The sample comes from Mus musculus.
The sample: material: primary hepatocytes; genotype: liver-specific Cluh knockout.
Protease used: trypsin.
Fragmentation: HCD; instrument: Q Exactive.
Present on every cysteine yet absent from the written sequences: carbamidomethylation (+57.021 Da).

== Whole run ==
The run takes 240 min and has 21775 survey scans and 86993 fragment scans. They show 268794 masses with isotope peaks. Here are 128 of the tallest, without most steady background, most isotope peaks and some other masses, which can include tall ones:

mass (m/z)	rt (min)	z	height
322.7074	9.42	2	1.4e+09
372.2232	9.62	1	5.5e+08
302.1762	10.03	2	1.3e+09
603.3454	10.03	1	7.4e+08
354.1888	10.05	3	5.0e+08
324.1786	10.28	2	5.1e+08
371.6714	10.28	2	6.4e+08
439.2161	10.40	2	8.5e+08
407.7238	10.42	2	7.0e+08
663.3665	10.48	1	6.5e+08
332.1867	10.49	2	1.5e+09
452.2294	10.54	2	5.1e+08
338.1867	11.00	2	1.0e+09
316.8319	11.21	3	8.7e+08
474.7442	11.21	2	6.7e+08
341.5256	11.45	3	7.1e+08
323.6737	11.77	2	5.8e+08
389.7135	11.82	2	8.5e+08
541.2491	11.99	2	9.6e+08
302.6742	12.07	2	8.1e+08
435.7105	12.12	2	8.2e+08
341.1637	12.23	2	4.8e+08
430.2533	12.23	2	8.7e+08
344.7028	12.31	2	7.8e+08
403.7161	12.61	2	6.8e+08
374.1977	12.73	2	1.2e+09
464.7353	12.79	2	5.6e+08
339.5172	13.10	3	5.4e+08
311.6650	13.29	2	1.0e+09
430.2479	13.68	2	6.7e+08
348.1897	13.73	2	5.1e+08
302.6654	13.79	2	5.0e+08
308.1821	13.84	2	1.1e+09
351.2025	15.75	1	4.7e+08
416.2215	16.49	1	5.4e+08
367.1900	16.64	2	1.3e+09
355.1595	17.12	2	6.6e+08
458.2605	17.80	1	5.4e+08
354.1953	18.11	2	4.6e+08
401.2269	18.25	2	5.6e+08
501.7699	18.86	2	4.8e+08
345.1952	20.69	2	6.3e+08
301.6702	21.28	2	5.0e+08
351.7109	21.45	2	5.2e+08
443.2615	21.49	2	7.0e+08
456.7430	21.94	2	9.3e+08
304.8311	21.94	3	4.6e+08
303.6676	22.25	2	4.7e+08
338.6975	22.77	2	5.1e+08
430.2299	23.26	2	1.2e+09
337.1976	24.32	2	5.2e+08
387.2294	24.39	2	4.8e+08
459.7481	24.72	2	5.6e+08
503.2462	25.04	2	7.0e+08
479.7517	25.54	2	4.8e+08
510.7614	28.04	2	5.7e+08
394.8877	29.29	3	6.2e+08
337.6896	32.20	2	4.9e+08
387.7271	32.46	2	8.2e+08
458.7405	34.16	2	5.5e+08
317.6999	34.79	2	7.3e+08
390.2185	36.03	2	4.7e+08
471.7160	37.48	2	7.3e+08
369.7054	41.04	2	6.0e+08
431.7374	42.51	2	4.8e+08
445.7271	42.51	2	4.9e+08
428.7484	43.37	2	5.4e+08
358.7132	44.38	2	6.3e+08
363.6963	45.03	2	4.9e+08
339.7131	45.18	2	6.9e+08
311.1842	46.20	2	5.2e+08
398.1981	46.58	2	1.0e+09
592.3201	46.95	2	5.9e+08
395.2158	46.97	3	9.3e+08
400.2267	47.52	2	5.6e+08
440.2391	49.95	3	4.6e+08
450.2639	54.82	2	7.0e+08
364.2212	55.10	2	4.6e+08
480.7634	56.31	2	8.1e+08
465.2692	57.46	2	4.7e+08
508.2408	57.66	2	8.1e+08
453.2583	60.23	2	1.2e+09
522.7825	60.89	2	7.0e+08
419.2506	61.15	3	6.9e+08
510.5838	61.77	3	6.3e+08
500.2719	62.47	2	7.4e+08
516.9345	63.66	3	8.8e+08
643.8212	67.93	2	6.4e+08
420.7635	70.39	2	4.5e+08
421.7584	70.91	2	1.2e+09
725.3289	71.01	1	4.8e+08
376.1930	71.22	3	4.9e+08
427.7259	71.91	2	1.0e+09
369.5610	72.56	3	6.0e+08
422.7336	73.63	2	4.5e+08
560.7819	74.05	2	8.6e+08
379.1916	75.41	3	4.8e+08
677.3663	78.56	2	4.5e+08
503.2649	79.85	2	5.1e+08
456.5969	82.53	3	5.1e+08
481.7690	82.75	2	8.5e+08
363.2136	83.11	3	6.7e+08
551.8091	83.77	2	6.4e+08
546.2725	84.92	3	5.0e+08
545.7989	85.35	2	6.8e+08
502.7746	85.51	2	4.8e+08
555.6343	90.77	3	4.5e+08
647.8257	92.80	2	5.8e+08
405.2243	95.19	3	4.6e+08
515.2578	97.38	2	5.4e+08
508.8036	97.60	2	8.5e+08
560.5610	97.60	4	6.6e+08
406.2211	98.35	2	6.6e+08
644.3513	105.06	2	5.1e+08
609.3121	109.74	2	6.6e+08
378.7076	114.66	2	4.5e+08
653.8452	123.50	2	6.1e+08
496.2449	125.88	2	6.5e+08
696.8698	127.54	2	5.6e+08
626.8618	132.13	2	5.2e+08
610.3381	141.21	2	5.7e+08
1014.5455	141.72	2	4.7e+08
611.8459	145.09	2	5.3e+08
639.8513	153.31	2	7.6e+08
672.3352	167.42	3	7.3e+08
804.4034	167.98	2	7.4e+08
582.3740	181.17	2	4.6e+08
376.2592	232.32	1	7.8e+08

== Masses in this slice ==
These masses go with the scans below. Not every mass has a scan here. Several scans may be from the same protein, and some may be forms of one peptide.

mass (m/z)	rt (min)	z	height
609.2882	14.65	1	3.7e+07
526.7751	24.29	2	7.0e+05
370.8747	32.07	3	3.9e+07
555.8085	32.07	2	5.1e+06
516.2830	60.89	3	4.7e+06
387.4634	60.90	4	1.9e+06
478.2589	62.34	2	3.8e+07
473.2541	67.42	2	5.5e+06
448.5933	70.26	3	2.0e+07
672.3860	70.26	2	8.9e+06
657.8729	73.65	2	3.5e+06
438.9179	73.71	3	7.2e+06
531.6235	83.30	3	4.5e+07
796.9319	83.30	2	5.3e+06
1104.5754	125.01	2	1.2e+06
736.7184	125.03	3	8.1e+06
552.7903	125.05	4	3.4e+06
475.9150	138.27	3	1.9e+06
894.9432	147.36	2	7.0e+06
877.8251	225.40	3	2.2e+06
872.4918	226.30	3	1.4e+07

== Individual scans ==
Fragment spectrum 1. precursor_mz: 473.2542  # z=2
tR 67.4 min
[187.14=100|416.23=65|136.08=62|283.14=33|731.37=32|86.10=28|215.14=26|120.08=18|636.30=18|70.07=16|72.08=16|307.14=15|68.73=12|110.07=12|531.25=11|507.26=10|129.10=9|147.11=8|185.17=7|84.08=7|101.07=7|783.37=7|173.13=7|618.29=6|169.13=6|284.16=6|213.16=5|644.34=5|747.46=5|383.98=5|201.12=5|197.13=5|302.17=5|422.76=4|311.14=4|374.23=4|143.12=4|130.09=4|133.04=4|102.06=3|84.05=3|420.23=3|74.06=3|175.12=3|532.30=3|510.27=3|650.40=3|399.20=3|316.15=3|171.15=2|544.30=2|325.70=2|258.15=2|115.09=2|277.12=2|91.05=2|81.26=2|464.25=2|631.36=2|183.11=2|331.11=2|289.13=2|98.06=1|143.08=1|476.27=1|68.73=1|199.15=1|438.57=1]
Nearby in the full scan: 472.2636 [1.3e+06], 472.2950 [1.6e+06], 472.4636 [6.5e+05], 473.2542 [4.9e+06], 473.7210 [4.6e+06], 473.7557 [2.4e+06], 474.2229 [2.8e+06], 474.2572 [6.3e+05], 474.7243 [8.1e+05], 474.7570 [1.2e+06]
Peptide: TLSLDPSGR
Est. probability: 99%
Alternatives: n/a
Source protein: Glycerate kinase (Glyctk, Q8QZY2)
Annotated peaks: imm(P) 70.07, a(1) 74.06, imm(L/I) 86.10, LS-CO internal 173.13, y(1) 175.12, LS-H2O internal 183.11, a(2) 187.14, b(2)-H2O 197.13, LS internal 201.12, b(2) 215.14, b(3)-H2O 284.16, b(3) 302.17, SLD internal 316.15, y(4)-NH3 399.20, y(4) 416.23, precursor-H2O(2+) 464.25, y(5) 531.25, y(6) 644.34, y(7) 731.37
Probably mixed in: YFESLCK, charge 2, m/z 473.72; its peaks: y(1) 147.11, y(2) 307.14, b(2) 311.14, y(3) 420.23, y(4) 507.26, y(5) 636.30, y(6) 783.37

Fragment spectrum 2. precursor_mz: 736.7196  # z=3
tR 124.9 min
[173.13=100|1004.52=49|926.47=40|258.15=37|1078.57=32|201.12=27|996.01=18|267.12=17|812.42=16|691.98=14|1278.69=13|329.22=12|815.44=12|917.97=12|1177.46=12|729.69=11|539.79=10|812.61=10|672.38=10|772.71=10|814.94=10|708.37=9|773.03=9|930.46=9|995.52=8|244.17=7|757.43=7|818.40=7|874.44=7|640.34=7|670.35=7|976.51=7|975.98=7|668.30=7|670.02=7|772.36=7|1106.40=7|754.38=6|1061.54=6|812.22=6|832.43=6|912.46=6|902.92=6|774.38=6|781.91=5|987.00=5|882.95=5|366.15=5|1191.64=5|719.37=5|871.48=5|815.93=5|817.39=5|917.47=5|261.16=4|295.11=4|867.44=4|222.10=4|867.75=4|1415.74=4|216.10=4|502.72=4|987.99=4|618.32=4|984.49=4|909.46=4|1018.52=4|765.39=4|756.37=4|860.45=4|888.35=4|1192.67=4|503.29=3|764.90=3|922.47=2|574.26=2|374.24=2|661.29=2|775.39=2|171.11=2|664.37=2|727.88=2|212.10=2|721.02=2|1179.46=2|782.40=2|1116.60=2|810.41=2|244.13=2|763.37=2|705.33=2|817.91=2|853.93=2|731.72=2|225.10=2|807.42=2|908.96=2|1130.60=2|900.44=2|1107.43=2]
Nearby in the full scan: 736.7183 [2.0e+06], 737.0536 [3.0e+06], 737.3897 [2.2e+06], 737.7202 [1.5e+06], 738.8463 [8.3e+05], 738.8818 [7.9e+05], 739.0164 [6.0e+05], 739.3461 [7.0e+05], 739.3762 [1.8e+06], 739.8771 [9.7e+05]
Peptide: SLGVSTTFHSLPNLNHELNK
Est. probability: 99%
Alternatives: n/a
Source protein: Lysophospholipase-like protein 1 (Lyplal1, Q3UFF7)
Annotated peaks: LG internal 171.11, a(2) 173.13, b(2) 201.12, PN internal 212.10, HS internal 225.10, y(2)-NH3 244.13, b(3) 258.15, y(2) 261.16, y(3) 374.24, y(4) 503.29, y(9)(2+) 539.79, y(5) 640.34, PNLNHE internal 705.33, y(12)(2+) 708.37, b(14)-NH3(2+) 719.37, b(14)(2+) 727.88, y(6) 754.38, b(8)-H2O 775.39, y(13)(2+) 781.91, y(14)(2+) 832.43, y(15)-NH3(2+) 874.44, y(15)(2+) 882.95, b(17)-H2O(2+) 908.96, b(17)-NH3(2+) 909.46, b(9)-H2O 912.46, y(16)-H2O(2+) 917.47, b(17)(2+) 917.97, y(16)(2+) 926.47, b(9) 930.46, y(18)-H2O(2+) 995.52, y(18)-NH3(2+) 996.01, y(18)(2+) 1004.52, y(9)-NH3 1061.54, y(9) 1078.57, b(11) 1130.60, y(10) 1191.64, y(11) 1278.69, y(12) 1415.74

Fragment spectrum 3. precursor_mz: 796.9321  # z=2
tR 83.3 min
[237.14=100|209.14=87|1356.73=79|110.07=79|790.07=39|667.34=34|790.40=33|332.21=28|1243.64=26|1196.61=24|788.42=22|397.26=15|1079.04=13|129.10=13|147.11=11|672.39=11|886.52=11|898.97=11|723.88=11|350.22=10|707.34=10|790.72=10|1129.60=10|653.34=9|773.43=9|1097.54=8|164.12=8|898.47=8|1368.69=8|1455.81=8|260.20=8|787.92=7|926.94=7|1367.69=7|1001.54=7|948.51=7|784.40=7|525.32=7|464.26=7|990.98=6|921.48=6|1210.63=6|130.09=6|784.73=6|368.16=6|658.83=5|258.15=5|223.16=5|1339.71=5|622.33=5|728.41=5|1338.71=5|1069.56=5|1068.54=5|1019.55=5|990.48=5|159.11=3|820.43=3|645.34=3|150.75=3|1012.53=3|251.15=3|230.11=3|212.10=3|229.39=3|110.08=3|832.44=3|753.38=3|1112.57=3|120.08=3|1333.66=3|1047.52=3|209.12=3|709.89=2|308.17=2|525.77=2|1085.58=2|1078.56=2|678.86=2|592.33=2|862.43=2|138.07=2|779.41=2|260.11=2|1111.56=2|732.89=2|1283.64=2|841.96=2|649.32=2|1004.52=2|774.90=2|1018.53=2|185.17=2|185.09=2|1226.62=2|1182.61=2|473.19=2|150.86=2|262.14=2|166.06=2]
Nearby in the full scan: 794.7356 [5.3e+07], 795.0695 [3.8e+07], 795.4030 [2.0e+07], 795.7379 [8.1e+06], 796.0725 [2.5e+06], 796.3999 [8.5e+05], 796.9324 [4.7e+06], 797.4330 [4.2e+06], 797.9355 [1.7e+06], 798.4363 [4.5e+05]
Peptide: HVLNQDLTFQHIK
Est. probability: 99%
Alternatives: n/a
Source protein: Lysophospholipase-like protein 1 (Lyplal1, Q3UFF7)
Annotated peaks: imm(H) 110.07, imm(F) 120.08, y(1)-H2O 129.10, y(1)-NH3 130.09, y(1) 147.11, a(2) 209.14, HI-CO internal 223.16, b(2) 237.14, HI internal 251.15, y(2) 260.20, b(3)-H2O 332.21, b(3) 350.22, y(3) 397.26, b(4) 464.26, y(4) 525.32, b(9)-H2O(2+) 525.77, b(5) 592.33, y(10)(2+) 622.33, b(11)-NH3(2+) 658.83, b(11)(2+) 667.34, y(5) 672.39, y(11)(2+) 678.86, b(6) 707.34, b(12)(2+) 723.88, y(12)(2+) 728.41, y(6) 773.43, precursor-H2O(2+) 787.92, precursor-NH3(2+) 788.42, b(7) 820.43, y(7) 886.52, b(8) 921.48, y(8) 1001.54, b(9) 1068.54, b(9) 13C 1069.56, y(9)-NH3 1112.57, y(9) 1129.60, b(10) 1196.61, y(10)-NH3 1226.62, y(10) 1243.64, b(11) 1333.66, y(11)-H2O 1338.71, y(11)-NH3 1339.71, y(11) 1356.73, y(12) 1455.81

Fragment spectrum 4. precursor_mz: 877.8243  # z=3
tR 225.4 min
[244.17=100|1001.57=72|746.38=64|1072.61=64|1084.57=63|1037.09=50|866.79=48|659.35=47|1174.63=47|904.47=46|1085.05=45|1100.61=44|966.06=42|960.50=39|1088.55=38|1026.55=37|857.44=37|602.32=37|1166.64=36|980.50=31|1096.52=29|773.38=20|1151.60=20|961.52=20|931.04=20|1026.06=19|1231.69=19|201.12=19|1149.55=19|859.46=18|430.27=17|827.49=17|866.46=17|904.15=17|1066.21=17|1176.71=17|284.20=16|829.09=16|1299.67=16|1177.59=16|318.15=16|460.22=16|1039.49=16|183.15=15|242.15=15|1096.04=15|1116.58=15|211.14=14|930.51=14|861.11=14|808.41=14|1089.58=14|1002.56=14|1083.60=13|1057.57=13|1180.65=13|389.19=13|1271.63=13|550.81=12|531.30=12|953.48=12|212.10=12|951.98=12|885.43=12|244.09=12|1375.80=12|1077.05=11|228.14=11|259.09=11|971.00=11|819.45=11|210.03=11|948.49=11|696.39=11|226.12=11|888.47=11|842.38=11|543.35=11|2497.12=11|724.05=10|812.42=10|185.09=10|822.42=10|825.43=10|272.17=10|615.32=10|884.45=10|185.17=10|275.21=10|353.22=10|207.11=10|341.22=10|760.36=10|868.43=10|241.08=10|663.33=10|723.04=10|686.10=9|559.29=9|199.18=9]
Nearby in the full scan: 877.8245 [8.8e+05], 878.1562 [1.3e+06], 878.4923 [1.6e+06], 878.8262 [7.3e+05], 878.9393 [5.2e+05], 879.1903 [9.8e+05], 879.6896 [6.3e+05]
Peptide: AVLGM(+15.99)AAAAEELLAQHLVQGVISVPK
Est. probability: 90%
Alternatives: n/a
Source protein: Glycerate kinase (Glyctk, Q8QZY2)
Annotated peaks: y(2) 244.17, b(3) 284.20, LGM(+15.99) internal 318.15, b(4) 341.22, LGM(+15.99)A internal 389.19, y(4) 430.27, y(5) 543.35, b(6) 559.29, y(8) 827.49, y(18)(2+) 966.06, y(19)(2+) 1001.57, y(20)(2+) 1037.09, y(21)(2+) 1072.61, y(23)(2+) 1174.63, y(11) 1176.71, y(13) 1375.80

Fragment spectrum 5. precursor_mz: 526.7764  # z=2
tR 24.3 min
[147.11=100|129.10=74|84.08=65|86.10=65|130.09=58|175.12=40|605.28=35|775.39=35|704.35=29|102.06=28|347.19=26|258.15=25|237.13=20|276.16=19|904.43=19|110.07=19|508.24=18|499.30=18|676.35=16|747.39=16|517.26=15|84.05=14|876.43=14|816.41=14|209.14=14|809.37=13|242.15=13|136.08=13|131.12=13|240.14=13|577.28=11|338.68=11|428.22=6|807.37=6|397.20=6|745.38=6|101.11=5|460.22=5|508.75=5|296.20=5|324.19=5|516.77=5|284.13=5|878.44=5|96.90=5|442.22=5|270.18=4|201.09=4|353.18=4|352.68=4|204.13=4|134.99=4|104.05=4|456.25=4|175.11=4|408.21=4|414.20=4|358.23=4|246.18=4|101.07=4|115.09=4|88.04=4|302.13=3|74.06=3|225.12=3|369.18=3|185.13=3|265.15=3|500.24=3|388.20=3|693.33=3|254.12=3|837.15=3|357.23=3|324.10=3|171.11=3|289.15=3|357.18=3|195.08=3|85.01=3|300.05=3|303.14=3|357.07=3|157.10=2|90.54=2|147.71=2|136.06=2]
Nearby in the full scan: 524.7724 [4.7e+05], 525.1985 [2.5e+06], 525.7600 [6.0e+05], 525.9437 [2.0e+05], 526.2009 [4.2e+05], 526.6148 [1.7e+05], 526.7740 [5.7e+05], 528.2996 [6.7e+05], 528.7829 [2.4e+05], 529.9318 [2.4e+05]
Peptide: unassigned

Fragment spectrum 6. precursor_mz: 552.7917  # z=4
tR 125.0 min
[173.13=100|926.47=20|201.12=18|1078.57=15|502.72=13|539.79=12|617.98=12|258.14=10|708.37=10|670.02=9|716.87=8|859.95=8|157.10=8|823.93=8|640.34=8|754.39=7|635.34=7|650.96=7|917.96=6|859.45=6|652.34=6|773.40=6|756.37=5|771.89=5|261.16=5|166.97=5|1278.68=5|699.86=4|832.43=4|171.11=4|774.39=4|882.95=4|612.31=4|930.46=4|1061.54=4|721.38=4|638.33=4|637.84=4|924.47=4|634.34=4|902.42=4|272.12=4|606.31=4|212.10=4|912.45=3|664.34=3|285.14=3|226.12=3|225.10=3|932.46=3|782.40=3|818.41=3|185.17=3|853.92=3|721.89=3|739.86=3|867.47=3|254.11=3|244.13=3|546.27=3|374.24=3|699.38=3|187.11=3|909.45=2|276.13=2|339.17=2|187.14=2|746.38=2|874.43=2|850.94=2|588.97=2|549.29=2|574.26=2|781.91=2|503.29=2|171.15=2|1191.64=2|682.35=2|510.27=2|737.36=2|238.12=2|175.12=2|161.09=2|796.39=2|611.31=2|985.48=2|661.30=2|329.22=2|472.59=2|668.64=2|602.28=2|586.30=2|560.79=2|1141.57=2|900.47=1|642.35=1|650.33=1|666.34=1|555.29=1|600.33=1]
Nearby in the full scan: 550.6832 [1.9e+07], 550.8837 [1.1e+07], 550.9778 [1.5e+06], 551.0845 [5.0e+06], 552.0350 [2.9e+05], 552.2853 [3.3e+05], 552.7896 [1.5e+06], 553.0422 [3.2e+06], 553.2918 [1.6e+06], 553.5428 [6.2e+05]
Same neutral mass as scan 2, in a different charge state and at about the same time. Shared peaks include scan 2's y(9)(2+), y(10), y(11), y(12)(2+), y(13)(2+), y(14)(2+), y(15)(2+) and y(16)(2+).
Peptide: SLGVSTTFHSLPNLNHELNK
Est. probability: 99%
Alternatives: n/a
Source protein: Lysophospholipase-like protein 1 (Lyplal1, Q3UFF7)
Annotated peaks: GV internal 157.10, LG internal 171.11, a(2) 173.13, VS internal 187.11, b(2) 201.12, PN internal 212.10, HS internal 225.10, y(2)-NH3 244.13, b(3) 258.14, y(2) 261.16, FH internal 285.14, y(3) 374.24, y(12)(3+) 472.59, y(4) 503.29, y(9)(2+) 539.79, y(14)(3+) 555.29, y(15)(3+) 588.97, b(17)(3+) 612.31, y(16)(3+) 617.98, y(5) 640.34, y(18)(3+) 670.02, y(12)-H2O(2+) 699.38, y(12)-NH3(2+) 699.86, y(12)(2+) 708.37, y(6)-NH3 737.36, y(6) 754.39, y(13)-NH3(2+) 773.40, y(13)(2+) 781.91, y(14)-NH3(2+) 823.93, y(14)(2+) 832.43, y(7) 867.47, y(15)-NH3(2+) 874.43, y(15)(2+) 882.95, b(17)-NH3(2+) 909.45, b(9)-H2O 912.45, b(17)(2+) 917.96, y(16)(2+) 926.47, b(9) 930.46, y(9)-NH3 1061.54, y(9) 1078.57, y(10) 1191.64, y(11) 1278.68

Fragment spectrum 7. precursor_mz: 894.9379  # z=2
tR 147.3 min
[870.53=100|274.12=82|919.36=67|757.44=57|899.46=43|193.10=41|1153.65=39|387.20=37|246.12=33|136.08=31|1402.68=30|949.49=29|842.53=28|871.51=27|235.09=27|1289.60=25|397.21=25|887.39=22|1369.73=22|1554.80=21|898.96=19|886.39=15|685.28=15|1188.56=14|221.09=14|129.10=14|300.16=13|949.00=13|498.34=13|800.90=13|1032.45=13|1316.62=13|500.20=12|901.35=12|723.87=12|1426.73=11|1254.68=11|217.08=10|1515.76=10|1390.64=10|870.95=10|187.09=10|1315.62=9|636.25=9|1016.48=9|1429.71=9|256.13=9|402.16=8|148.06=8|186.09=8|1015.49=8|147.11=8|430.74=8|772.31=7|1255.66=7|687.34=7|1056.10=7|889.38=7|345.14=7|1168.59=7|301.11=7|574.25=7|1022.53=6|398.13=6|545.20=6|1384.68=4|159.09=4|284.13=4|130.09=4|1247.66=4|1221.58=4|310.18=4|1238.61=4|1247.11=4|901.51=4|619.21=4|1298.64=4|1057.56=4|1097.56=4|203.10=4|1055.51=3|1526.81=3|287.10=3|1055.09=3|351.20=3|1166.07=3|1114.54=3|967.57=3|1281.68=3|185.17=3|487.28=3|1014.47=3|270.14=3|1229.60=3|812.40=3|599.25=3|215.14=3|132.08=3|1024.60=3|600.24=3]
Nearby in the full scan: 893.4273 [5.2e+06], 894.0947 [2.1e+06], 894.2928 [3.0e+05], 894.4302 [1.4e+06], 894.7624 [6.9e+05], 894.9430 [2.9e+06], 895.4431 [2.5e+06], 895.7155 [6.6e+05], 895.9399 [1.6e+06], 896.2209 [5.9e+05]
Peptide: SWILTRLPGETDGQSE
Est. probability: 90%
Alternatives: n/a
Source protein: Lysophospholipase-like protein 1 (Lyplal1, Q3UFF7)
Annotated peaks: y(1) 148.06, imm(W) 159.09, GQ internal 186.09, LT internal 215.14, y(2)-H2O 217.08, y(2) 235.09, a(2) 246.12, b(2) 274.12, PGE internal 284.13, DGQ internal 301.11, y(3)-H2O 345.14, b(3) 387.20, LPGE internal 397.21, y(4)-H2O 402.16, y(6) 636.25, b(6) 757.44, b(15)-H2O(2+) 812.40, a(7) 842.53, b(7) 870.53, y(9)-H2O 901.35, y(9) 919.36, b(8) 967.57, b(9) 1024.60, y(10) 1032.45, b(10) 1153.65, y(11) 1188.56, b(11) 1254.68, y(12) 1289.60, b(12) 1369.73, y(13)-H2O 1384.68, y(13) 1402.68, b(13) 1426.73, y(14) 1515.76, b(14) 1554.80

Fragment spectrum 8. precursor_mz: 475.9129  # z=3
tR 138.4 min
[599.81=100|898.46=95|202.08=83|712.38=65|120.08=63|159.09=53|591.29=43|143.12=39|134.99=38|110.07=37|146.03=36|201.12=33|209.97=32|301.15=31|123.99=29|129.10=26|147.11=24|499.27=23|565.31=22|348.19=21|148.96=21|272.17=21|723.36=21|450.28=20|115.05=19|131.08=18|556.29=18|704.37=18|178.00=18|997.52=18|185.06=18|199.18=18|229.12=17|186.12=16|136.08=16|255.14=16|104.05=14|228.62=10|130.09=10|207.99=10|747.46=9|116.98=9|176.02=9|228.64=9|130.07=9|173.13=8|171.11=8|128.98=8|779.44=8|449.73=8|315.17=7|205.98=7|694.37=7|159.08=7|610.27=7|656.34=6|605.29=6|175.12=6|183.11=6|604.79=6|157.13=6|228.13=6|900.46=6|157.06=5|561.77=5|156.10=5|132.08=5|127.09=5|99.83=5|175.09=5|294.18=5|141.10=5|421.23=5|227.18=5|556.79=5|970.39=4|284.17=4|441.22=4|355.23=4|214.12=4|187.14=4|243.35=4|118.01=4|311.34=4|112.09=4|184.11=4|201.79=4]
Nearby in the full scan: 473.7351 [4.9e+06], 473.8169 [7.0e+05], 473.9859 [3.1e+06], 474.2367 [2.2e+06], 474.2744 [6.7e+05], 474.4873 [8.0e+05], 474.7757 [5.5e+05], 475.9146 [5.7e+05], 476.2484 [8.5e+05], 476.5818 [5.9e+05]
Peptide: GGLSNVWFDRFK
Est. probability: 99%
Alternatives: n/a
Source protein: Lysophospholipase-like protein 1 (Lyplal1, Q3UFF7)
Annotated peaks: imm(R-NH3) 112.09, b(2) 115.05, imm(F) 120.08, y(1)-H2O 129.10, y(1)-NH3 130.09, GL-CO internal 143.12, y(1) 147.11, imm(W) 159.09, GL internal 171.11, LS-CO internal 173.13, LS-H2O internal 183.11, NV-CO internal 186.12, LS internal 201.12, SN internal 202.08, NV internal 214.12, b(3) 228.13, y(2) 294.18, SNV internal 301.15, b(4) 315.17, y(6)-NH3(2+) 441.22, y(6)(2+) 449.73, y(3) 450.28, y(7)(2+) 499.27, y(8)(2+) 556.29, y(4) 565.31, y(9)-NH3(2+) 591.29, y(9)(2+) 599.81, WFDR internal 605.29, y(10)(2+) 656.34, y(5)-H2O 694.37, y(5) 712.38, y(6) 898.46, y(7) 997.52

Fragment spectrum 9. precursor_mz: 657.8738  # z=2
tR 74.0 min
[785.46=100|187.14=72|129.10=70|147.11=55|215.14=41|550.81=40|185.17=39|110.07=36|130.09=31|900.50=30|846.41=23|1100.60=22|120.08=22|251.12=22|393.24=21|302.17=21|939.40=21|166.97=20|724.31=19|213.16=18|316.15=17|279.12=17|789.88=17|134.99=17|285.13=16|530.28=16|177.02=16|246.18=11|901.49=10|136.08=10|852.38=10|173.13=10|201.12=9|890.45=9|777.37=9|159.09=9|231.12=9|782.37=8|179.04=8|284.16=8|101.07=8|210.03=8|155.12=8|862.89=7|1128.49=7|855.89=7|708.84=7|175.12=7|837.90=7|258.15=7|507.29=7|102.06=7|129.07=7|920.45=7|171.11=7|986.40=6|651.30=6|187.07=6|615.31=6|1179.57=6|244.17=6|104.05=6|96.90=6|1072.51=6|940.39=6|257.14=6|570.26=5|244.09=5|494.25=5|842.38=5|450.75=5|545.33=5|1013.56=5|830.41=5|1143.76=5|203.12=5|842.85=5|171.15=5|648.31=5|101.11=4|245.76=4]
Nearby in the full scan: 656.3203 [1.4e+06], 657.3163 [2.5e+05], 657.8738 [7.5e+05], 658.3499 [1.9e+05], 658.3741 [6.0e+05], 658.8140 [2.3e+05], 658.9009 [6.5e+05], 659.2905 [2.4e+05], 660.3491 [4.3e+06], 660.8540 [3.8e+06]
Compared with scan 1, this peptide measures about 369.24 Da heavier. Recurring here: that scan's b(2) and b(3). Moved by the same mass: that scan's y(4) to 785.46 (y(7) here), y(5) to 900.50 (y(8) here), y(7) to 1100.60 (y(10) here).
Peptide: TLSLDPSGRQLK
Est. probability: 90%
Alternatives: n/a
Source protein: Glycerate kinase (Glyctk, Q8QZY2)
Annotated peaks: imm(Q) 101.07, imm(K) 101.11, y(1)-H2O 129.10, y(1)-NH3 130.09, y(1) 147.11, a(2) 187.14, b(2) 215.14, b(3)-H2O 284.16, b(3) 302.17, SLD internal 316.15, y(7)(2+) 393.24, y(8)(2+) 450.75, y(9)(2+) 507.29, b(5) 530.28, y(10)(2+) 550.81, y(7) 785.46, y(8) 900.50, y(10) 1100.60

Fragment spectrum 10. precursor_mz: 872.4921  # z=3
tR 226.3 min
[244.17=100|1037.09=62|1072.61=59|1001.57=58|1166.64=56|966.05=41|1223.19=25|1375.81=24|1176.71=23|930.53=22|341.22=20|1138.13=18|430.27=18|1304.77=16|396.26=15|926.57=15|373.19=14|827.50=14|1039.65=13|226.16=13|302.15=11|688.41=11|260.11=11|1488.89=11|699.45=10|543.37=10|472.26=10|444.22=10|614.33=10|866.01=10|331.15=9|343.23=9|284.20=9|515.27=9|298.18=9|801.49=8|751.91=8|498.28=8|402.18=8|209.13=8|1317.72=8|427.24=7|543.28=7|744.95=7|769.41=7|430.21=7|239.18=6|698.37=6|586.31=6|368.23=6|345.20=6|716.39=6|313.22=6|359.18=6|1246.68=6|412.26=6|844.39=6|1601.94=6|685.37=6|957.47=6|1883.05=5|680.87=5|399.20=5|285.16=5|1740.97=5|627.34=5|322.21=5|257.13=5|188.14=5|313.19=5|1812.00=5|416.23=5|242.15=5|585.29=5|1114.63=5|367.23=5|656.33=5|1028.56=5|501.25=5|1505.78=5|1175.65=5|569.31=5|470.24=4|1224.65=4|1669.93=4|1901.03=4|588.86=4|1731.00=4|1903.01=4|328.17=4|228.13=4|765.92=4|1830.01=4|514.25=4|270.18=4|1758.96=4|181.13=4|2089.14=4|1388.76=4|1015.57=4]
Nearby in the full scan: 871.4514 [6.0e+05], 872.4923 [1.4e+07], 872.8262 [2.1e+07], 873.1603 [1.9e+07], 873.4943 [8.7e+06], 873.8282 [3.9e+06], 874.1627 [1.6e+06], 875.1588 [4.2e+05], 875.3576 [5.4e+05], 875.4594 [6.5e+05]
Compared with scan 4, this peptide measures about 16.00 Da lighter. Recurring here: that scan's y(4), y(8), y(11), y(13), y(18)(2+), y(19)(2+), y(20)(2+) and y(21)(2+). Moved by the same mass, divided by the ion's charge: that scan's y(23)(2+) to 1166.64.
Peptide: AVLGMAAAAEELLAQHLVQGVISVPK
Est. probability: 99%
Alternatives: n/a
Source protein: Glycerate kinase (Glyctk, Q8QZY2)
Annotated peaks: y(2)-H2O 226.16, VQ internal 228.13, y(2) 244.17, GMA internal 260.11, VLG internal 270.18, b(3) 284.20, VQG internal 285.16, LGM internal 302.15, LAQ internal 313.19, a(4) 313.22, GMAA internal 331.15, b(4) 341.22, y(3) 343.23, LGMA internal 373.19, y(4)-H2O 412.26, y(4) 430.27, b(5) 472.26, y(11)(2+) 588.86, b(7) 614.33, b(8) 685.37, y(13)(2+) 688.41, y(7) 699.45, y(14)(2+) 744.95, y(15)(2+) 801.49, y(8) 827.50, y(16)(2+) 866.01, y(9) 926.57, y(17)(2+) 930.53, y(18)(2+) 966.05, y(19)(2+) 1001.57, y(20)(2+) 1037.09, y(10) 1039.65, y(21)(2+) 1072.61, y(22)(2+) 1138.13, y(23)(2+) 1166.64, y(11) 1176.71, y(24)(2+) 1223.19, y(12) 1304.77, y(13) 1375.81, y(14) 1488.89

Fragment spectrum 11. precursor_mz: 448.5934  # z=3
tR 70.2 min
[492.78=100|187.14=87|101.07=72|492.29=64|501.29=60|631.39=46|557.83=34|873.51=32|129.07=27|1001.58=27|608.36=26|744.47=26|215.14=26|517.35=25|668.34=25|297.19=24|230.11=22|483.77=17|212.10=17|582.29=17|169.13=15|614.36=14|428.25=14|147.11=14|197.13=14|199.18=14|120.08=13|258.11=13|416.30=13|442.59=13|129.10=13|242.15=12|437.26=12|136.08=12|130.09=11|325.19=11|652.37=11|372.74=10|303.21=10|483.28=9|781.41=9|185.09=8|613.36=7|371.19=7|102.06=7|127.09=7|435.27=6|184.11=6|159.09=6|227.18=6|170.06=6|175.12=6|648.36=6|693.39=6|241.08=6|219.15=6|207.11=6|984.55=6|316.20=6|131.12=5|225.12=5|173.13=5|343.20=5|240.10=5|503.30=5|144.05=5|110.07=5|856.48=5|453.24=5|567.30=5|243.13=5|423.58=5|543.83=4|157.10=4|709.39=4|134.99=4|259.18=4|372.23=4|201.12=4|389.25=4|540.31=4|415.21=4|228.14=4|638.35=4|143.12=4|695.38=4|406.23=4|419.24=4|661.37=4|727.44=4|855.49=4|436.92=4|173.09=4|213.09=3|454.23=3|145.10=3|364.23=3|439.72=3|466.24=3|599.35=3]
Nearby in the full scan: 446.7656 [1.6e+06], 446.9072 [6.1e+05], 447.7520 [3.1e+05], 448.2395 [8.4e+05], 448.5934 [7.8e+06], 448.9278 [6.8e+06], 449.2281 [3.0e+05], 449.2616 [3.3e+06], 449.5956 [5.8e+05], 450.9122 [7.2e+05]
Peptide: GATIQELNTIRK
Est. probability: 99%
Alternatives: n/a
Source protein: Glycerate kinase (Glyctk, Q8QZY2)
Annotated peaks: a(2) 101.07, imm(E) 102.06, b(2) 129.07, y(1)-H2O 129.10, y(1)-NH3 130.09, AT-CO internal 145.10, y(1) 147.11, AT internal 173.09, TI-CO internal 187.14, TI-H2O internal 197.13, b(3)-H2O 212.10, TI internal 215.14, EL-H2O internal 225.12, LN internal 228.14, b(3) 230.11, QE-H2O internal 240.10, IQ internal 242.15, EL internal 243.13, QE internal 258.11, y(4)(2+) 259.18, y(2) 303.21, y(5)(2+) 316.20, b(4)-H2O 325.19, b(4) 343.20, y(6)-NH3(2+) 364.23, IQE internal 371.19, y(6)(2+) 372.74, y(3) 416.30, y(7)(2+) 437.26, precursor-H2O(3+) 442.59, b(5)-H2O 453.24, b(5)-NH3 454.23, y(8)-H2O(2+) 492.29, y(8)-NH3(2+) 492.78, y(8)(2+) 501.29, y(4) 517.35, y(9)(2+) 557.83, b(6)-H2O 582.29, y(10)-H2O(2+) 599.35, y(10)(2+) 608.36, y(5)-NH3 614.36, y(5) 631.39, b(7)-H2O 695.38, y(6)-NH3 727.44, y(6) 744.47, y(7) 873.51, y(8)-NH3 984.55, y(8) 1001.58

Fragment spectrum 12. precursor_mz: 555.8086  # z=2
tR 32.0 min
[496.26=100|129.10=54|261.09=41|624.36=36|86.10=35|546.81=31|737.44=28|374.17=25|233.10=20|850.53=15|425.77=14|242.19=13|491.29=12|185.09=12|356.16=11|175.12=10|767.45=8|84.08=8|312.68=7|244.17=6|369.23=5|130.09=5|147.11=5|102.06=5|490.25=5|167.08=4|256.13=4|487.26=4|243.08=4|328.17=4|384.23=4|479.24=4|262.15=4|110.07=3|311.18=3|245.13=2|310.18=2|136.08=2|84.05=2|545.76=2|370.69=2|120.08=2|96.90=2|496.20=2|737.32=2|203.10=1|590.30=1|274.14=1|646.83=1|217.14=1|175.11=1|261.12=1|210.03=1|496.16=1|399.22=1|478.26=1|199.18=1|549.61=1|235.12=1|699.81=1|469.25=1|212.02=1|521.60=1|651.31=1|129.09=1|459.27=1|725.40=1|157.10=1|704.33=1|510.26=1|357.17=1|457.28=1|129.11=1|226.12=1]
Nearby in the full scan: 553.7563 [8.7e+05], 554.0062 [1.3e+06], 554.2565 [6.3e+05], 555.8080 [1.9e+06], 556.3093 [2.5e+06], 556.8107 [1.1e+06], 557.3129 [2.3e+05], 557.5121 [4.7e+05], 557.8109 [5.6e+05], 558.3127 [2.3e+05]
Peptide: EMLLKPHSR
Est. probability: 99%
Alternatives: n/a
Source protein: Glycerate kinase (Glyctk, Q8QZY2)
Annotated peaks: imm(E-H2O) 84.05, imm(K-NH3) 84.08, imm(L/I) 86.10, a(1) 102.06, imm(H) 110.07, imm(R) 129.11, y(1) 175.12, ML-CO internal 217.14, a(2) 233.10, PH internal 235.12, LK internal 242.19, b(2)-H2O 243.08, ML internal 245.13, b(2) 261.09, y(2) 262.15, y(5)(2+) 312.68, b(3)-H2O 356.16, y(6)(2+) 369.23, b(3) 374.17, y(3) 399.22, y(7)(2+) 425.77, a(4) 459.27, b(4)-H2O 469.25, y(4)-H2O 478.26, y(4)-NH3 479.24, b(4) 487.26, y(8)(2+) 491.29, y(4) 496.26, precursor-H2O(2+) 546.81, y(5) 624.36, y(6) 737.44, y(7) 850.53

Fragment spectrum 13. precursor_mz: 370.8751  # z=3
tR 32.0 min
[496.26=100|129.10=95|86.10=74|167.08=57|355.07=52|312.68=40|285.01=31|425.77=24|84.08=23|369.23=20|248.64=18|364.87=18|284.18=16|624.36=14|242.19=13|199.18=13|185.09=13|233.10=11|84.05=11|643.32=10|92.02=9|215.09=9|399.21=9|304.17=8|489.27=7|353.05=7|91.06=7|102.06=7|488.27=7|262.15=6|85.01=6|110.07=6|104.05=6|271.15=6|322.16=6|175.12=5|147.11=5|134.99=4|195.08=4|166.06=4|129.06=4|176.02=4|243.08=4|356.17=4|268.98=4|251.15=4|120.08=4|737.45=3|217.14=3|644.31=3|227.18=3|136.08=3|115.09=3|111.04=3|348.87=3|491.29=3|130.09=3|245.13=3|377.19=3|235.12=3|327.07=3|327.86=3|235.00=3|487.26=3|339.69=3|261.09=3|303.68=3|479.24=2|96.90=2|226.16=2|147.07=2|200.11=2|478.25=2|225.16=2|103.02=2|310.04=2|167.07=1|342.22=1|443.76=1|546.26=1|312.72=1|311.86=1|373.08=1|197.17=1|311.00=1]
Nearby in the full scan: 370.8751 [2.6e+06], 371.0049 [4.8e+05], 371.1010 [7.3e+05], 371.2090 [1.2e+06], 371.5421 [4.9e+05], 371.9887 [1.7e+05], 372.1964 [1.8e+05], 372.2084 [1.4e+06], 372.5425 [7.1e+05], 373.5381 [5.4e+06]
Same neutral mass as scan 12, at another charge and at about the same time. The peaks in common include that scan's y(3), y(4), y(5), y(5)(2+), y(6), y(6)(2+), y(7)(2+) and y(8)(2+).
Peptide: EMLLKPHSR
Est. probability: 99%
Alternatives: n/a
Source protein: Glycerate kinase (Glyctk, Q8QZY2)
Annotated peaks: imm(E-H2O) 84.05, imm(K-NH3) 84.08, imm(L/I) 86.10, a(1) 102.06, imm(M) 104.05, imm(H) 110.07, y(1) 175.12, LL-CO internal 199.18, y(3)(2+) 200.11, ML-CO internal 217.14, KP internal 226.16, LL internal 227.18, a(2) 233.10, PH internal 235.12, LK internal 242.19, b(2)-H2O 243.08, ML internal 245.13, y(4)(2+) 248.64, b(2) 261.09, y(2) 262.15, y(7)(3+) 284.18, y(5)-H2O(2+) 303.68, y(5)-NH3(2+) 304.17, y(5)(2+) 312.68, y(8)(3+) 327.86, b(3)-H2O 356.17, precursor-H2O(3+) 364.87, y(6)(2+) 369.23, y(3) 399.21, y(7)(2+) 425.77, y(4)-H2O 478.25, y(4)-NH3 479.24, b(4) 487.26, y(8)(2+) 491.29, y(4) 496.26, y(5) 624.36, y(6) 737.45

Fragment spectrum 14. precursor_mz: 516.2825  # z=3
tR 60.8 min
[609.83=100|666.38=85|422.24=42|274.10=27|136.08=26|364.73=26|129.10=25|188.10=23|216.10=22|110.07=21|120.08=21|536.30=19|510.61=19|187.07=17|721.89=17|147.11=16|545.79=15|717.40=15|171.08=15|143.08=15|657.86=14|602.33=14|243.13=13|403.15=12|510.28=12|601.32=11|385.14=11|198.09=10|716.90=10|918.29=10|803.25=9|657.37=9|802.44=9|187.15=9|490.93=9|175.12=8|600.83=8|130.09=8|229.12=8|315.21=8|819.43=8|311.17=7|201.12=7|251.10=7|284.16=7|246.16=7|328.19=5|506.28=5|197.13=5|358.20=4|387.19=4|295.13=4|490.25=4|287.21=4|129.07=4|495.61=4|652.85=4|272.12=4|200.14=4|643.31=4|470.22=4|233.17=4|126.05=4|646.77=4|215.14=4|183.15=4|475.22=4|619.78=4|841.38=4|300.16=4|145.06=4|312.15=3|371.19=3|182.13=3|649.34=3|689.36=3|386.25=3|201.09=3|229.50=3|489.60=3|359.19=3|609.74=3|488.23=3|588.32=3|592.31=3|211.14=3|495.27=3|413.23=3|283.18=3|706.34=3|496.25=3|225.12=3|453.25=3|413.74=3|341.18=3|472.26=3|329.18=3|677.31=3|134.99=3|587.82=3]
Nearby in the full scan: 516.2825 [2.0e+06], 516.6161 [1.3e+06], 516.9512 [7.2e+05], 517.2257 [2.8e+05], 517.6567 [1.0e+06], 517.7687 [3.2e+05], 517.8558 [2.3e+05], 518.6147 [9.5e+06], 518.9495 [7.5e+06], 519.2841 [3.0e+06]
Peptide: NTLFIDDRRTPAK
Est. probability: 99%
Alternatives: n/a
Source protein: Acid ceramidase (Asah1, Q9WV54)
Annotated peaks: imm(F) 120.08, y(1)-H2O 129.10, y(1)-NH3 130.09, y(1) 147.11, TL-CO internal 187.15, a(2) 188.10, TL-H2O internal 197.13, b(2)-H2O 198.09, y(2)-H2O 200.14, y(2)-NH3 201.12, TL internal 215.14, b(2) 216.10, ID internal 229.12, b(3)-H2O 311.17, b(3)-NH3 312.15, y(3) 315.21, b(3) 329.18, y(6)(2+) 364.73, y(7)(2+) 422.24, precursor-H2O(3+) 510.28, precursor-NH3(3+) 510.61, y(9)(2+) 536.30, y(10)-H2O(2+) 600.83, y(10)-NH3(2+) 601.32, y(10)(2+) 609.83, y(11)-H2O(2+) 657.37, y(11)-NH3(2+) 657.86, y(11)(2+) 666.38, y(12)(2+) 716.90, y(12)(2+) 13C 717.40

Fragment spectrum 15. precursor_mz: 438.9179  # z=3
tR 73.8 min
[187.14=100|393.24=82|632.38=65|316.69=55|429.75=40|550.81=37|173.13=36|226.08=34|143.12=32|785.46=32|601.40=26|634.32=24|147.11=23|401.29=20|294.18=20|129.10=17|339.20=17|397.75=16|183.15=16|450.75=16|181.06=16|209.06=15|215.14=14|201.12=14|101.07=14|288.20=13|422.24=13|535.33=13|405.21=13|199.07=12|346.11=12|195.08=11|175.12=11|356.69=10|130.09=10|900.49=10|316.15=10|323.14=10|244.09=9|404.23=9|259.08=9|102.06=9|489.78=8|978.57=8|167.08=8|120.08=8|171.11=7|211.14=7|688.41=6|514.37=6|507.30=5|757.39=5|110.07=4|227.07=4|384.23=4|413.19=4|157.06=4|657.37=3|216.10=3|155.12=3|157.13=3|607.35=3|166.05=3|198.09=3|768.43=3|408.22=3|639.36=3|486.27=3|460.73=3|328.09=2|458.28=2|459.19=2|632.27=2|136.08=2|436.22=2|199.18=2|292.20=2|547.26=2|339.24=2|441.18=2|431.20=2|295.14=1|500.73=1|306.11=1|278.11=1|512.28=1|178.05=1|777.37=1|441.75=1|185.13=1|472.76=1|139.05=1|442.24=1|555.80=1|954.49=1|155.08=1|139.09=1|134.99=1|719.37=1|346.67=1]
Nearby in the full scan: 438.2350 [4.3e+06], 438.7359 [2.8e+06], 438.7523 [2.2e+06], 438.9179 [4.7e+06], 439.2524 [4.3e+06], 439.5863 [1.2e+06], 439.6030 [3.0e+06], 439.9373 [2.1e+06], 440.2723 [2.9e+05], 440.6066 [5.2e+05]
The same neutral mass as scan 9, in a different charge state and at about the same time. Recurring here: scan 9's b(2), y(1), y(7), y(7)(2+), y(8), y(8)(2+), y(9)(2+) and y(10)(2+).
Peptide: TLSLDPSGRQLK
Est. probability: 99%
Alternatives: n/a
Source protein: Glycerate kinase (Glyctk, Q8QZY2)
Annotated peaks: imm(Q) 101.07, y(1)-H2O 129.10, y(1)-NH3 130.09, y(1) 147.11, a(2) 187.14, b(2) 215.14, SLD internal 316.15, y(7)-H2O(2+) 384.23, y(7)(2+) 393.24, y(8)-H2O(2+) 441.75, y(8)-NH3(2+) 442.24, y(8)(2+) 450.75, y(9)(2+) 507.30, b(5)-H2O 512.28, y(10)(2+) 550.81, y(11)(2+) 607.35, PSGRQL internal 639.36, y(6) 688.41, y(7)-NH3 768.43, y(7) 785.46, y(8) 900.49

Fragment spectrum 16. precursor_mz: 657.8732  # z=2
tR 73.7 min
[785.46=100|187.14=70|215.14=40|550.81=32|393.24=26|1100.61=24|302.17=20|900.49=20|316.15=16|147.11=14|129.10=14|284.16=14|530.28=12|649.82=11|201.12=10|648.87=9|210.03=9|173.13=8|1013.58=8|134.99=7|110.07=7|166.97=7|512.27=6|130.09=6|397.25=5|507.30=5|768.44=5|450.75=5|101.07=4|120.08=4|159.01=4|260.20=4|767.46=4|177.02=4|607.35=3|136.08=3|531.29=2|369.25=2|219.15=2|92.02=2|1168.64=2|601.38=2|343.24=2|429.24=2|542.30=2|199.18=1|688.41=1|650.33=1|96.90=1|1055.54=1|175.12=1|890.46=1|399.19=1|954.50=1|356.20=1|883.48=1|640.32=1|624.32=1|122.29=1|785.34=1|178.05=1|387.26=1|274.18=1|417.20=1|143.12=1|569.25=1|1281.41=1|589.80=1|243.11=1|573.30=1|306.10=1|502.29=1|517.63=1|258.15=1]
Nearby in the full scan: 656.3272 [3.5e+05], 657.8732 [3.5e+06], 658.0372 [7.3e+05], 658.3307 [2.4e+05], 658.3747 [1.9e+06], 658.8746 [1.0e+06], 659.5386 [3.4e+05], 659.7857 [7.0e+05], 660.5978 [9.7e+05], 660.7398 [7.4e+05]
The same neutral mass as scan 15, at another charge and at about the same time. Recurring here: that scan's y(6), y(7), y(7)(2+), y(8), y(8)(2+), y(9)(2+), y(10)(2+) and y(11)(2+).
Peptide: TLSLDPSGRQLK
Est. probability: 99%
Alternatives: n/a
Source protein: Glycerate kinase (Glyctk, Q8QZY2)
Annotated peaks: imm(Q) 101.07, y(1)-H2O 129.10, y(1)-NH3 130.09, y(1) 147.11, LS-CO internal 173.13, a(2) 187.14, LS internal 201.12, b(2) 215.14, y(2) 260.20, a(3) 274.18, b(3)-H2O 284.16, b(3) 302.17, SLD internal 316.15, y(7)(2+) 393.24, b(4)-H2O 397.25, LSLD internal 429.24, y(8)(2+) 450.75, a(5) 502.29, y(9)(2+) 507.30, b(5)-H2O 512.27, b(5) 530.28, y(10)-NH3(2+) 542.30, y(10)(2+) 550.81, y(5) 601.38, y(11)(2+) 607.35, precursor-H2O(2+) 648.87, y(6) 688.41, y(7)-H2O 767.46, y(7)-NH3 768.44, y(7) 785.46, y(8) 900.49, y(9) 1013.58, b(10) 1055.54, y(10) 1100.61, b(11) 1168.64

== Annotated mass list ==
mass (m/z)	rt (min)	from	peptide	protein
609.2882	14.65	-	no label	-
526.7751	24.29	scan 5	no label	-
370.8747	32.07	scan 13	EMLLKPHSR	Glyctk
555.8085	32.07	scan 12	EMLLKPHSR	Glyctk
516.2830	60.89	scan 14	NTLFIDDRRTPAK	Asah1
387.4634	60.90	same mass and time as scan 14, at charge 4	NTLFIDDRRTPAK	Asah1
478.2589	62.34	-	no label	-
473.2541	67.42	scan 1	TLSLDPSGR	Glyctk
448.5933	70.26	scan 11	GATIQELNTIRK	Glyctk
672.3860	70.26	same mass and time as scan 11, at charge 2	GATIQELNTIRK	Glyctk
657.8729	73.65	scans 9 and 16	TLSLDPSGRQLK	Glyctk
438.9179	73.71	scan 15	TLSLDPSGRQLK	Glyctk
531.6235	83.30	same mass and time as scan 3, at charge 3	HVLNQDLTFQHIK	Lyplal1
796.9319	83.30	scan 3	HVLNQDLTFQHIK	Lyplal1
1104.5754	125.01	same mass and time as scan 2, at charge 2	SLGVSTTFHSLPNLNHELNK	Lyplal1
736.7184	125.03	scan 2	SLGVSTTFHSLPNLNHELNK	Lyplal1
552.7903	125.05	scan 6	SLGVSTTFHSLPNLNHELNK	Lyplal1
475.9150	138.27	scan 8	GGLSNVWFDRFK	Lyplal1
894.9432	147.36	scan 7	SWILTRLPGETDGQSE	Lyplal1
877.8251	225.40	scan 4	AVLGM(+15.99)AAAAEELLAQHLVQGVISVPK	Glyctk
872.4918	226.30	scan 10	AVLGMAAAAEELLAQHLVQGVISVPK	Glyctk

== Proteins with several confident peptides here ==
- Scans 1, 4, 9, 10, 11, 12, 13, 15 and 16: 5 peptides of Glycerate kinase (Glyctk, Q8QZY2). These scans cover residues 58-69, 89-114, 127-135 and 206-217 of its 523 residues.
- Scans 2, 3, 6, 7 and 8: 4 peptides of Lysophospholipase-like protein 1 (Lyplal1, Q3UFF7). These scans cover residues 44-56, 72-83, 197-216 and 224-239 of its 239 residues.